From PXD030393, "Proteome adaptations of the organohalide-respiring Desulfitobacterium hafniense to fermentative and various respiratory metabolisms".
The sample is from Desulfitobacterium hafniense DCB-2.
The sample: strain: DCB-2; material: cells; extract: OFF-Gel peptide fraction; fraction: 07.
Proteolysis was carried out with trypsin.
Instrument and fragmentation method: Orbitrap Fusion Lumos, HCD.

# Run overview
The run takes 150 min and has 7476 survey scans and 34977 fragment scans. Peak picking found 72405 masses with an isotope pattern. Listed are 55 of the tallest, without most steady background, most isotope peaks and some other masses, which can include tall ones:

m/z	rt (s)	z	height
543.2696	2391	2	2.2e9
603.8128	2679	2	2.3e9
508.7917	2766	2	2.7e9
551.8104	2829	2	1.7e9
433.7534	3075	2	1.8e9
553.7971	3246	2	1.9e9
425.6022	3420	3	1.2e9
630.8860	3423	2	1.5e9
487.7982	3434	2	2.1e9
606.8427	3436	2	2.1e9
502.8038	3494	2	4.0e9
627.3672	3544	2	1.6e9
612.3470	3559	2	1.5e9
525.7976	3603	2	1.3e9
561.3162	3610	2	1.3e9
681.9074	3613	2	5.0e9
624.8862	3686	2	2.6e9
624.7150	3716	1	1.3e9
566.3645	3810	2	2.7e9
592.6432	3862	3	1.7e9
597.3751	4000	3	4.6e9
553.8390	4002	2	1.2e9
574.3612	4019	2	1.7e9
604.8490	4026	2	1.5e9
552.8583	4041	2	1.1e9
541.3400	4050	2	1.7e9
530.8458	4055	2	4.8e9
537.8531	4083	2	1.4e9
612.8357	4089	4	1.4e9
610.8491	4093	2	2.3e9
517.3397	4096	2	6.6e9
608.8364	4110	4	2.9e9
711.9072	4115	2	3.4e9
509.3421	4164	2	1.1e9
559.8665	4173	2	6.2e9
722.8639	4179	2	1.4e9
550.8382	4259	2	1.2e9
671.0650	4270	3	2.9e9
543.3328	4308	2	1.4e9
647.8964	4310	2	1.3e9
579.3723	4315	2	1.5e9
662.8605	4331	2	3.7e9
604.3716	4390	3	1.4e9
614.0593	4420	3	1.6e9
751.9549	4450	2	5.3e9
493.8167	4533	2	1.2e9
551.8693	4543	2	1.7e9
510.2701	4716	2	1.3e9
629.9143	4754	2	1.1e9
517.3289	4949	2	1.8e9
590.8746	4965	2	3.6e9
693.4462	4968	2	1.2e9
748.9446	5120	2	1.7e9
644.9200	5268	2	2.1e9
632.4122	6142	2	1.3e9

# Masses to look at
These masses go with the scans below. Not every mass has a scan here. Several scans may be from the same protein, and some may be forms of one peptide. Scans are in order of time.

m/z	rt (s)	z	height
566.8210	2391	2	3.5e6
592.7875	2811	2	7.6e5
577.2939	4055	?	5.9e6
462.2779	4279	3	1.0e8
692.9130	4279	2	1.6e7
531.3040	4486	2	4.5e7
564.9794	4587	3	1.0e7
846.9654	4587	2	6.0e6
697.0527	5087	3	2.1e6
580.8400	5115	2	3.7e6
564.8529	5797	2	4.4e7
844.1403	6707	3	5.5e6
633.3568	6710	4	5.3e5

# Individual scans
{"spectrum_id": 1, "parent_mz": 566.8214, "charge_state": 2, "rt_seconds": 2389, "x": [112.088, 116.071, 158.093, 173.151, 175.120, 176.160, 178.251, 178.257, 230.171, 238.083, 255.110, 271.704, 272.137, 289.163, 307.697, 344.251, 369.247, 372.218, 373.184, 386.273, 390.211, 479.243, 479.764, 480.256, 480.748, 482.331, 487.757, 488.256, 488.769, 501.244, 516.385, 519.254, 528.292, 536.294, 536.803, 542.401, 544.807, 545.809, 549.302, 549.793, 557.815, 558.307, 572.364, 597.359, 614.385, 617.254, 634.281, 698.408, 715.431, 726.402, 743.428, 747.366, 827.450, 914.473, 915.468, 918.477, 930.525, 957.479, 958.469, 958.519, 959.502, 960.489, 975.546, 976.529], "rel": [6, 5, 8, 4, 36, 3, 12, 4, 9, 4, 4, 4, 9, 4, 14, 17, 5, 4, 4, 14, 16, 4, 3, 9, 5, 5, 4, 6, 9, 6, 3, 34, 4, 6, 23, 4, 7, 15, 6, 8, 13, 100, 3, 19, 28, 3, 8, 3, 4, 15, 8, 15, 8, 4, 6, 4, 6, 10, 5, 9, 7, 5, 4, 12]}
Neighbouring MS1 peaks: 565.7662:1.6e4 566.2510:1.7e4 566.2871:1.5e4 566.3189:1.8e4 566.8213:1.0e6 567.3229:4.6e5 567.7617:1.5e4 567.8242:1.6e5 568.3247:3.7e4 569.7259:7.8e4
ID: [+229.1629]-RIDETNR, almost certain
Protein: Endoribonuclease YoeB (Dhaf_2605, B8FVC3)
Explained peaks:
112.09,immonium R-NH3
158.09,y1-NH3
175.12,y1
230.17,cleaved tag
272.14,y2-NH3
289.16,y2
372.22,b4++
373.18,y3-NH3
386.27,b1
390.21,y3
479.76,b6++
482.33,b2-NH3
501.24,y4-H2O
519.25,y4
557.82,precursor-H2O++
558.31,precursor-NH3++
597.36,b3-NH3
614.39,b3
617.25,y5-NH3
634.28,y5
715.43,a4
726.40,b4-NH3
743.43,b4
747.37,y6
827.45,b5-NH3
930.53,a6
958.52,b6

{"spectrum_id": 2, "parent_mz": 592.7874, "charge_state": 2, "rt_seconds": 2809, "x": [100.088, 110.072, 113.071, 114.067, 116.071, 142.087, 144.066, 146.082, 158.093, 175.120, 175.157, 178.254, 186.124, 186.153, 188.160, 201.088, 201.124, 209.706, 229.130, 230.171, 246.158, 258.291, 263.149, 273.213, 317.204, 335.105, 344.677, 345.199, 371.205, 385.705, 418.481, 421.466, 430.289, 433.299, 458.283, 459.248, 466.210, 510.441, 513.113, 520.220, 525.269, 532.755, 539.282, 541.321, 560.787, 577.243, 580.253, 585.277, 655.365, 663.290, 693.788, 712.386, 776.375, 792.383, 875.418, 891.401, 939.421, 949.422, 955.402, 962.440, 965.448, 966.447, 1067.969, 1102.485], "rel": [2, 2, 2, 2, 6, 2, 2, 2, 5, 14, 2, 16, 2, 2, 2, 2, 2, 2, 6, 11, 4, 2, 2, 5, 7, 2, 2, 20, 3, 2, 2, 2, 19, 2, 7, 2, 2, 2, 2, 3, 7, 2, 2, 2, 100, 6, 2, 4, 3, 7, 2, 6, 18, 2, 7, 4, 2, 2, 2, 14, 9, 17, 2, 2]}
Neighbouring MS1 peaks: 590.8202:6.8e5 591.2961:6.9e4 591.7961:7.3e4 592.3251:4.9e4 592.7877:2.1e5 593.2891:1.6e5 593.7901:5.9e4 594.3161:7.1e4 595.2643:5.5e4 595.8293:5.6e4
ID: [+229.1629]-DIM[+15.9949]NGM[+31.9898]AR, highly likely
Protein: Citrate synthase (Dhaf_0903, B8FY79)
Explained peaks:
158.09,y1-NH3
175.12,y1
229.13,y2-NH3
230.17,cleaved tag
246.16,y2
317.20,a1
335.11,NGM[+31.9898] internal
345.20,b1
430.29,a2
458.28,b2
466.21,y4
541.32,b3-CH4SO
560.79,precursor-CH4SO++
580.25,y5
655.37,b4-CH4SO
663.29,y6-CH4SO
712.39,b5-CH4SO
776.38,y7-CH4SO
875.42,b6-CH4SO
939.42,b6

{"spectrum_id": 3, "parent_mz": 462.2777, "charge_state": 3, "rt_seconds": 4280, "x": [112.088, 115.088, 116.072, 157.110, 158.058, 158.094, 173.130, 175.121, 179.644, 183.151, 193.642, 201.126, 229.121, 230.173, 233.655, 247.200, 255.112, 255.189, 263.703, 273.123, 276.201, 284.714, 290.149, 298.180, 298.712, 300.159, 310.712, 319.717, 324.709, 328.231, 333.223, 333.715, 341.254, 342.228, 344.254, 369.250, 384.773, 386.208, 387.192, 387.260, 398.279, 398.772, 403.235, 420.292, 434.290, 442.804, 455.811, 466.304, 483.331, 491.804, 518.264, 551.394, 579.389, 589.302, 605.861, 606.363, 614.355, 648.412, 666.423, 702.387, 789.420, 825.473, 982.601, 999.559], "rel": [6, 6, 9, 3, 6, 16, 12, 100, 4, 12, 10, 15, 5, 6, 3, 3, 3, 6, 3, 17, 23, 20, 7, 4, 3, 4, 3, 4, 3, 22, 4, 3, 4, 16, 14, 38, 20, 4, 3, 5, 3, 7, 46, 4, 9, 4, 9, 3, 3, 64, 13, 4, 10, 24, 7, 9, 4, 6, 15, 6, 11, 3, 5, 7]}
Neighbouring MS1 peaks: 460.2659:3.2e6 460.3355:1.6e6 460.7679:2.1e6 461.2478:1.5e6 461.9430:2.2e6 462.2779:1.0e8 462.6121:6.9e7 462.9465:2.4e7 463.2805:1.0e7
ID: [+229.1629]-RPISIADIDR, almost certain
Protein: Oxidoreductase FAD/NAD(P)-binding domain protein (Dhaf_4015, B8FT09)
Explained peaks:
112.09,immonium R-NH3
157.11,y1-H2O
158.09,y1-NH3
173.13,IS-CO internal
175.12,y1
193.64,b1++
201.13,IS internal
229.12,DI internal
230.17,cleaved tag
233.66,b2-NH3++
273.12,y2-NH3
290.15,y2
298.18,PIS internal
298.71,b3++
300.16,IAD internal
333.22,b4-H2O++
333.72,b4-NH3++
342.23,b4++
386.21,y3-NH3
387.19,SIAD internal
398.77,b5++
403.24,y3
434.29,b6++
466.30,b2-NH3
483.33,b2
491.80,b7++
518.26,y4
579.39,b3-NH3
589.30,y5
605.86,b9++
606.36,b9++ 13C
666.42,b4-NH3
702.39,y6
789.42,y7
982.60,b7
999.56,y9

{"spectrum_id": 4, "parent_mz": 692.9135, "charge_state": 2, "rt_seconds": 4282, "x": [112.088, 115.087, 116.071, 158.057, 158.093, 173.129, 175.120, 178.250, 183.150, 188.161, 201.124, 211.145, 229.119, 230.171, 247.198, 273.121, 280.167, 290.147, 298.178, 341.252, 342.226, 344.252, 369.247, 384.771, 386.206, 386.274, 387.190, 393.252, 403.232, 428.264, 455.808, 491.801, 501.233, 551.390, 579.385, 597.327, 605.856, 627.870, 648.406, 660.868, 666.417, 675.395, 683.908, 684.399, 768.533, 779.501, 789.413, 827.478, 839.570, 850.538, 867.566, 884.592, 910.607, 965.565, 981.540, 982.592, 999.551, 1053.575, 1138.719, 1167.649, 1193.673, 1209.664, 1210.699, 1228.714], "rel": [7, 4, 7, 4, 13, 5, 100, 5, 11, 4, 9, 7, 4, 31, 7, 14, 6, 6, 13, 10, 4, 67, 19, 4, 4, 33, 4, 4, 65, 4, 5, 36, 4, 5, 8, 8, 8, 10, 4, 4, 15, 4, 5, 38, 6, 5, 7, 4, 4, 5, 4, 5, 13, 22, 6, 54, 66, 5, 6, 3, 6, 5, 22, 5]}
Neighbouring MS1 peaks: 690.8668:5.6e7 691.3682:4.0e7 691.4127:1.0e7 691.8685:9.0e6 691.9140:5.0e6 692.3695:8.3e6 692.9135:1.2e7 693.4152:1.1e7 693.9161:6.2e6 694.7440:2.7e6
The same neutral mass as scan 3, at another charge and at about the same time. The peaks in common include that scan's b7, b7++, b9++, y1, y2, y3, y7 and y9.
ID: [+229.1629]-RPISIADIDR, almost certain
Protein: Oxidoreductase FAD/NAD(P)-binding domain protein (Dhaf_4015, B8FT09)
Explained peaks:
112.09,immonium R-NH3
158.09,y1-NH3
173.13,IS-CO internal
175.12,y1
183.15,PI-CO internal
201.12,IS internal
211.15,PI internal
229.12,DI internal
230.17,cleaved tag
273.12,y2-NH3
280.17,PIS-H2O internal
290.15,y2
298.18,PIS internal
386.21,y3-NH3
386.27,b1
387.19,SIAD internal
403.23,y3
491.80,b7++
501.23,y4-NH3
579.39,b3-NH3
597.33,PISIAD internal
605.86,b9++
666.42,b4-NH3
683.91,precursor-H2O++
684.40,precursor-NH3++
779.50,b5-NH3
789.41,y7
839.57,a6
850.54,b6-NH3
867.57,b6
965.57,b7-NH3
981.54,y9-H2O
982.59,b7
999.55,y9
1193.67,b9-NH3
1210.70,b9

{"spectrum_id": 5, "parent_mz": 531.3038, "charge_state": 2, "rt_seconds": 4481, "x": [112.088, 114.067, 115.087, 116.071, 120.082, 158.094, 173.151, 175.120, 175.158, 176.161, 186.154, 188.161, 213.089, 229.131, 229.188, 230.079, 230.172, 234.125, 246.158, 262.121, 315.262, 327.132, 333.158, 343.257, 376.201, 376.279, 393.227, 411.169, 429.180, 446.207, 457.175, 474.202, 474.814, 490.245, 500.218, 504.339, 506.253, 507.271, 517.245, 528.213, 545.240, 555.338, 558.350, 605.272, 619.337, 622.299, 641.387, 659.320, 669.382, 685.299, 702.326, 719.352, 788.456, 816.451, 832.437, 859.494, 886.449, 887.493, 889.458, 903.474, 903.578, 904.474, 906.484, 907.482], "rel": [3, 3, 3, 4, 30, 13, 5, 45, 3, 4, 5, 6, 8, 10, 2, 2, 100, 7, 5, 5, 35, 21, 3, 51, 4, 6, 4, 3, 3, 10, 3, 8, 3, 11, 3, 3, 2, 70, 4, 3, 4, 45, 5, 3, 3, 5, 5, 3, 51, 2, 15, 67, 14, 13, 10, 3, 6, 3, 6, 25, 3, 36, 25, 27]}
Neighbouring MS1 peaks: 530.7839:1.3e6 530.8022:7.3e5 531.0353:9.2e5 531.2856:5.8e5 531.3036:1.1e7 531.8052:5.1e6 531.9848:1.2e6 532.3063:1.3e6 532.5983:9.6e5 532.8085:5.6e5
ID: [+229.1629]-LPDNFAR, almost certain
Protein: Citrate synthase (Dhaf_0903, B8FY79)
Explained peaks:
112.09,immonium R-NH3
120.08,immonium F
158.09,y1-NH3
175.12,y1
213.09,PD internal
229.13,y2-NH3
230.08,DN internal
230.17,cleaved tag
234.13,NF-CO internal
246.16,y2
262.12,NF internal
315.26,a1
327.13,PDN internal
333.16,NFA internal
343.26,b1
376.20,y3-NH3
393.23,y3
474.20,PDNF internal
490.25,y4-NH3
507.27,y4
545.24,PDNFA internal
555.34,b3
605.27,y5-NH3
622.30,y5
641.39,a4
669.38,b4
702.33,y6-NH3
719.35,y6
788.46,a5
816.45,b5
859.49,a6
887.49,b6

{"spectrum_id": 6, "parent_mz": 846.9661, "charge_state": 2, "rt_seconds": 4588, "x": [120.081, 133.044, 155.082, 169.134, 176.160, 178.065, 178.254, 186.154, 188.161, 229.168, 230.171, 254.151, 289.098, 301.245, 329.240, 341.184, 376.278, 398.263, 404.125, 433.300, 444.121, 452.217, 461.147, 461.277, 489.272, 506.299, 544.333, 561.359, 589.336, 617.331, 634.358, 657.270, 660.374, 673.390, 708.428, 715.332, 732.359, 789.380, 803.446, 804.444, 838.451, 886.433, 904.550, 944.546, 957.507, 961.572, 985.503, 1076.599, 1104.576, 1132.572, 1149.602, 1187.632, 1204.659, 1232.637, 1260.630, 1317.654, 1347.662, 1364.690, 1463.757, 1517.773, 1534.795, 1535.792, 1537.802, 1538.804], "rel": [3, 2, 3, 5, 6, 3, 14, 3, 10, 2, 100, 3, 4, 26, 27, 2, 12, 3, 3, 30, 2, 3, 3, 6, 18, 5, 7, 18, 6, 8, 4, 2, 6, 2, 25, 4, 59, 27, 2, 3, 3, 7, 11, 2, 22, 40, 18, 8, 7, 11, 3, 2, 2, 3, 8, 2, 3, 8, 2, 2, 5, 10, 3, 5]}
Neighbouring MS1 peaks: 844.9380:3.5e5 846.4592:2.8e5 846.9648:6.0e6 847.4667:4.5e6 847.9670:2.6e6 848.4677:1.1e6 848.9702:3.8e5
ID: [+229.1629]-VC[+57.0215]QDGPVFQGK[+229.1629], almost certain
Protein: Oxidoreductase FAD/NAD(P)-binding domain protein (Dhaf_4015, B8FT09)
Explained peaks:
120.08,immonium F
133.04,immonium C(cam)
155.08,GP internal
230.17,cleaved tag
254.15,GPV internal
289.10,C[+57.0215]Q internal
301.25,a1
329.24,b1
376.28,y1
404.13,C[+57.0215]QD internal
433.30,y2
461.15,C[+57.0215]QDG internal
461.28,a2
489.27,b2
544.33,y3-NH3
561.36,y3
589.34,a3
617.33,b3
708.43,y4
715.33,b4-NH3
732.36,b4
789.38,b5
838.45,precursor-NH3++
886.43,b6
904.55,y6
944.55,y7-NH3
957.51,a7
961.57,y7
985.50,b7
1076.60,y8
1104.58,a8
1132.57,b8
1187.63,y9-NH3
1204.66,y9
1232.64,a9
1260.63,b9
1317.65,b10
1347.66,y10-NH3
1364.69,y10

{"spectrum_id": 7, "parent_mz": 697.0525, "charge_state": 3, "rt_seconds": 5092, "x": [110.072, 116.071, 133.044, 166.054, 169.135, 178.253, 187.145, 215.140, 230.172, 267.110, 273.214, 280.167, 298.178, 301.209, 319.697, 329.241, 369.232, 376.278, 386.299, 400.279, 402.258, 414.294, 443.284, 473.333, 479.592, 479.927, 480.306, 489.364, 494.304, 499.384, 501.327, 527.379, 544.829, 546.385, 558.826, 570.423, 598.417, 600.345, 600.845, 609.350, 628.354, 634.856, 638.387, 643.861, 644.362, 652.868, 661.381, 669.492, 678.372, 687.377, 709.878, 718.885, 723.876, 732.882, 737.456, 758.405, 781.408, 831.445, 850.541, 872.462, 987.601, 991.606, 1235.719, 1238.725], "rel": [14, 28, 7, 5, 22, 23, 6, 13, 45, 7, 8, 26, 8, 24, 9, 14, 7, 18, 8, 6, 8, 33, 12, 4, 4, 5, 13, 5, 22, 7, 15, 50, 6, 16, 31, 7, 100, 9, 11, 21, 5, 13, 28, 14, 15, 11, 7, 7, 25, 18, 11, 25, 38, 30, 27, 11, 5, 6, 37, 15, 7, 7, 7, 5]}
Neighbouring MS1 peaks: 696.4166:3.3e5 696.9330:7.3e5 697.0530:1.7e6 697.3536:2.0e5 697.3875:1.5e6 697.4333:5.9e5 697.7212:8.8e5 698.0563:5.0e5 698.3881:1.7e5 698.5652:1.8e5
ID: [+229.1629]-VATHVLHETSC[+57.0215]PVTIVP, almost certain
Protein: UspA domain protein (Dhaf_0870, B8FX47)
Explained peaks:
110.07,immonium H
116.07,y1
133.04,immonium C(cam)
215.14,y2
230.17,cleaved tag
280.17,PVT-H2O internal
298.18,PVT internal
319.70,b4++
329.24,b1
369.23,b5++
400.28,b2
473.33,a3
494.30,b7++
501.33,b3
558.83,b8++
600.35,b9-H2O++
600.85,b9-H2O++ 13C
609.35,b9++
638.39,b4
643.86,b10-H2O++
644.36,b10-H2O++ 13C
652.87,b10++
723.88,b11-H2O++
732.88,b11++
737.46,b5
781.41,b12++
850.54,b6
872.46,y8
987.60,b7

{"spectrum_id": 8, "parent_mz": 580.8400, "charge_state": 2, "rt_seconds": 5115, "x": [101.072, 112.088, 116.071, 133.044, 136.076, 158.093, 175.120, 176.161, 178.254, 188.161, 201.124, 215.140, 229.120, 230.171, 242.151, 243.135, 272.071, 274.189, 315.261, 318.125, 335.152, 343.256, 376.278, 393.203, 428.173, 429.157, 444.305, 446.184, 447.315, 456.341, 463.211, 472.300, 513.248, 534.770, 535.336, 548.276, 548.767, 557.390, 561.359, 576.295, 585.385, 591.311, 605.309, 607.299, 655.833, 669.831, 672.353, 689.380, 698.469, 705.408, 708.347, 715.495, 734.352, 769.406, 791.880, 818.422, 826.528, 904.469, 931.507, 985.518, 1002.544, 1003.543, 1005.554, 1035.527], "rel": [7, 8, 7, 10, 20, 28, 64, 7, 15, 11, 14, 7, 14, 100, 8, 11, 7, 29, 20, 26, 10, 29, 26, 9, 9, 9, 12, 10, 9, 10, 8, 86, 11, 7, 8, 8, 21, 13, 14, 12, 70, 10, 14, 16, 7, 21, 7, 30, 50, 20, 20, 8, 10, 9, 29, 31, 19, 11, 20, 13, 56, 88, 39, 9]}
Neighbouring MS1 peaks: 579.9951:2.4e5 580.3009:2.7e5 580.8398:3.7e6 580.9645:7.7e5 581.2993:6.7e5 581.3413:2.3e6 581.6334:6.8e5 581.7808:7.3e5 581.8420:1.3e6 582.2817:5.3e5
ID: [+229.1629]-LEILQC[+57.0215]R, almost certain
Protein: Endoribonuclease YoeB (Dhaf_2605, B8FVC3)
Explained peaks:
101.07,immonium Q
112.09,immonium R-NH3
133.04,immonium C(cam)
158.09,y1-NH3
175.12,y1
230.17,cleaved tag
315.26,a1
318.13,y2-NH3
335.15,y2
343.26,b1
444.31,a2
446.18,y3-NH3
463.21,y3
472.30,b2
557.39,a3
576.30,y4
585.39,b3
672.35,y5-NH3
689.38,y5
698.47,b4
818.42,y6
826.53,b5

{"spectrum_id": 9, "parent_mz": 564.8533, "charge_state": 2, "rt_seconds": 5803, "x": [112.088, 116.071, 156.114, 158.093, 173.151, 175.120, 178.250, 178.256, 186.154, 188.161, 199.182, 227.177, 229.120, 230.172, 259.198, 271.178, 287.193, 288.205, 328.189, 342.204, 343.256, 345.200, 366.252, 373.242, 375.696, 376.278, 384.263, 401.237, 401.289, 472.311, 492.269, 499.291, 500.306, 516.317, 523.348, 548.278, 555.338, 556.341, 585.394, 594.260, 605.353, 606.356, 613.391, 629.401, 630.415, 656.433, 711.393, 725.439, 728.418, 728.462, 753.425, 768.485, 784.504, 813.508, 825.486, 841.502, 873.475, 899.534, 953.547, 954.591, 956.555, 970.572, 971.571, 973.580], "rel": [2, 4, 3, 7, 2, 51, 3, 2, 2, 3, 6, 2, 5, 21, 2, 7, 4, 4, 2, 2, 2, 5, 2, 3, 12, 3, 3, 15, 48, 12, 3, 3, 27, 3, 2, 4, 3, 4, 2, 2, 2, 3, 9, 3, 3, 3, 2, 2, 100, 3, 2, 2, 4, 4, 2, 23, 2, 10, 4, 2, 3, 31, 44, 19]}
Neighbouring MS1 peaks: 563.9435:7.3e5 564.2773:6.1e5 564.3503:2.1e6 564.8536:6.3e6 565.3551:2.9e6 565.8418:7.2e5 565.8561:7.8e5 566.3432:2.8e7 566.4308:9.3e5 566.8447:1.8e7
ID: [+229.1629]-GNVLDLIR, almost certain
Protein: Oxidoreductase FAD/NAD(P)-binding domain protein (Dhaf_4015, B8FT09)
Explained peaks:
112.09,immonium R-NH3
158.09,y1-NH3
175.12,y1
199.18,LI-CO internal
227.18,LI internal
229.12,LD internal
230.17,cleaved tag
259.20,a1
271.18,y2-NH3
287.19,b1
288.21,y2
328.19,VLD internal
342.20,LDL internal
373.24,a2
384.26,y3-NH3
401.24,b2
401.29,y3
472.31,a3
499.29,y4-NH3
500.31,b3
516.32,y4
556.34,precursor-NH3++
585.39,a4
613.39,b4
629.40,y5
711.39,b5-NH3
728.42,b5
813.51,a6
825.49,y7-NH3
841.50,b6
954.59,b7

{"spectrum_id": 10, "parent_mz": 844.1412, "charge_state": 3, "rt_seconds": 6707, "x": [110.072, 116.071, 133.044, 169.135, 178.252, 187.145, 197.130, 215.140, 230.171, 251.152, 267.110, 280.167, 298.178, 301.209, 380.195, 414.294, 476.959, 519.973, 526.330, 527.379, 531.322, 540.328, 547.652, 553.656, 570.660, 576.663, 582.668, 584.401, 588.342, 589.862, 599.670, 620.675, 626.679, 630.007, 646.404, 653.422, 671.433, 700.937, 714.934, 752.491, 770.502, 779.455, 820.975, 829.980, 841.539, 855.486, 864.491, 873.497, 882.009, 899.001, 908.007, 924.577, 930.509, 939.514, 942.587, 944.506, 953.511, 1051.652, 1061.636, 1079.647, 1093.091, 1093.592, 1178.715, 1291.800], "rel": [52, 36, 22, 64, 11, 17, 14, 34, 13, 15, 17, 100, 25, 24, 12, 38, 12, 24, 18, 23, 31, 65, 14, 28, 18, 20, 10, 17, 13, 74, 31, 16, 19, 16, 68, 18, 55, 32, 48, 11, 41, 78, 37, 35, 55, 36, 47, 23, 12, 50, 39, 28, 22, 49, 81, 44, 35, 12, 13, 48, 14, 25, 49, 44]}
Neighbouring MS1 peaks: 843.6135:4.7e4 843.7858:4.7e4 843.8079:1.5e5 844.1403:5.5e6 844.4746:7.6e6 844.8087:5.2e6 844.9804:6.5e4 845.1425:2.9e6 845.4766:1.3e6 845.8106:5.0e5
Compared with scan 7, this peptide measures about 441.27 Da heavier. Shared peaks include that scan's y1 and y2. Moved by the same mass, divided by the ion's charge: that scan's b1 to 770.50 (b6 here), b2 to 841.54 (b7 here), b3 to 942.59 (b8 here), b4 to 1079.65 (b9 here), b4++ to 540.33 (b9++ here).
ID: [+229.1629]-AILGSVATHVLHETSC[+57.0215]PVTIVP, almost certain
Protein: UspA domain protein (Dhaf_0870, B8FX47)
Explained peaks:
110.07,immonium H
116.07,y1
133.04,immonium C(cam)
197.13,y2-H2O
215.14,y2
230.17,cleaved tag
251.15,LH internal
267.11,HE internal
280.17,PVT-H2O internal
298.18,PVT internal
301.21,b1
380.20,LHE internal
414.29,b2
527.38,b3
531.32,b9-H2O++
540.33,b9++
584.40,b4
589.86,b10++
646.40,b11++
653.42,b5-H2O
671.43,b5
714.93,b12++
752.49,b6-H2O
770.50,b6
779.46,b13++
820.98,b14-H2O++
829.98,b14++
841.54,b7
864.49,b15-H2O++
873.50,b15++
924.58,b8-H2O
942.59,b8
944.51,b16-H2O++
953.51,b16++
1051.65,a9
1061.64,b9-H2O
1079.65,b9
1093.09,b19-H2O++
1093.59,b19-H2O++ 13C
1178.72,b10
1291.80,b11

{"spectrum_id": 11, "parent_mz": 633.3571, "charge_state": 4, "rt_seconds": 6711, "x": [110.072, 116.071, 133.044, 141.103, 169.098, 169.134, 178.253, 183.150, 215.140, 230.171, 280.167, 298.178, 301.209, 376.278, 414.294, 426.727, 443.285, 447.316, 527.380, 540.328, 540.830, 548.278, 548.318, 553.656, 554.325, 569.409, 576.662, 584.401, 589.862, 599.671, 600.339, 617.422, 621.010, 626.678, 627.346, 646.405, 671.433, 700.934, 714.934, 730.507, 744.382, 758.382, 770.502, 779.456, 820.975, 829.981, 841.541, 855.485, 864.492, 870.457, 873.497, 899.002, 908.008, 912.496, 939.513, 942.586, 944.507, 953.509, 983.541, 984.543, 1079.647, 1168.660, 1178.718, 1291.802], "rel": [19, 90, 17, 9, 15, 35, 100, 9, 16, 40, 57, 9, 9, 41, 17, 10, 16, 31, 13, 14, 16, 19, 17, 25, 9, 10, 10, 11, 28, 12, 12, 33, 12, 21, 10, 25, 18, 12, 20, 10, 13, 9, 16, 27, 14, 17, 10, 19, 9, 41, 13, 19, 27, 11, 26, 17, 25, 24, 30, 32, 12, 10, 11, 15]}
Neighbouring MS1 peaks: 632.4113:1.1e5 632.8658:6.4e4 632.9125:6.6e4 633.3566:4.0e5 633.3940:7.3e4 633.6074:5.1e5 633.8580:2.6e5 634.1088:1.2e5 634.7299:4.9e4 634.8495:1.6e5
The same neutral mass as scan 10, at another charge and at about the same time. The peaks in common include scan 10's b11++, b12++, b13++, b14++, b15++, b16++, y1 and y2.
ID: [+229.1629]-AILGSVATHVLHETSC[+57.0215]PVTIVP, almost certain
Protein: UspA domain protein (Dhaf_0870, B8FX47)
Explained peaks:
110.07,immonium H
116.07,y1
133.04,immonium C(cam)
215.14,y2
230.17,cleaved tag
280.17,PVT-H2O internal
298.18,PVT internal
301.21,b1
414.29,b2
527.38,b3
540.33,b9++
540.83,b9++ 13C
553.66,b14+++
584.40,b4
589.86,b10++
646.41,b11++
671.43,b5
714.93,b12++
770.50,b6
779.46,b13++
820.98,b14-H2O++
829.98,b14++
841.54,b7
864.49,b15-H2O++
873.50,b15++
942.59,b8
944.51,b16-H2O++
953.51,b16++
1079.65,b9
1178.72,b10
1291.80,b11

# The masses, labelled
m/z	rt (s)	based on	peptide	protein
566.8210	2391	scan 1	[+229.1629]-RIDETNR	Endoribonuclease YoeB (B8FVC3)
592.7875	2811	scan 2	[+229.1629]-DIM[+15.9949]NGM[+31.9898]AR	Citrate synthase (B8FY79)
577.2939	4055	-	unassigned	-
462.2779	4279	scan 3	[+229.1629]-RPISIADIDR	Oxidoreductase FAD/NAD(P)-binding domain protein (B8FT09)
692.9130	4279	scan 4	[+229.1629]-RPISIADIDR	Oxidoreductase FAD/NAD(P)-binding domain protein (B8FT09)
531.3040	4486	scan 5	[+229.1629]-LPDNFAR	Citrate synthase (B8FY79)
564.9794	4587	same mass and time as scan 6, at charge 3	[+229.1629]-VC[+57.0215]QDGPVFQGK[+229.1629]	Oxidoreductase FAD/NAD(P)-binding domain protein (B8FT09)
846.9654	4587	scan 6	[+229.1629]-VC[+57.0215]QDGPVFQGK[+229.1629]	Oxidoreductase FAD/NAD(P)-binding domain protein (B8FT09)
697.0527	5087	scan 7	[+229.1629]-VATHVLHETSC[+57.0215]PVTIVP	UspA domain protein (B8FX47)
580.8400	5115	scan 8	[+229.1629]-LEILQC[+57.0215]R	Endoribonuclease YoeB (B8FVC3)
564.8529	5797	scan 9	[+229.1629]-GNVLDLIR	Oxidoreductase FAD/NAD(P)-binding domain protein (B8FT09)
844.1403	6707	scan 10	[+229.1629]-AILGSVATHVLHETSC[+57.0215]PVTIVP	UspA domain protein (B8FX47)
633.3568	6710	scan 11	[+229.1629]-AILGSVATHVLHETSC[+57.0215]PVTIVP	UspA domain protein (B8FX47)

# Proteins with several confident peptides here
- Scans 1 and 8: 2 peptides of Endoribonuclease YoeB (Dhaf_2605, B8FVC3). These scans cover residues 59-65 and 75-81 of its 87 residues.
- Scans 2 and 5: 2 peptides of Citrate synthase (Dhaf_0903, B8FY79). These scans cover residues 129-135 and 145-152 of its 455 residues.
- Scans 3, 4, 6 and 9: 3 peptides of Oxidoreductase FAD/NAD(P)-binding domain protein (Dhaf_4015, B8FT09). These scans cover residues 53-62, 174-181 and 255-265 of its 273 residues.
- Scans 7, 10 and 11: 2 peptides of UspA domain protein (Dhaf_0870, B8FX47). These scans cover residues 119-140 of its 140 residues.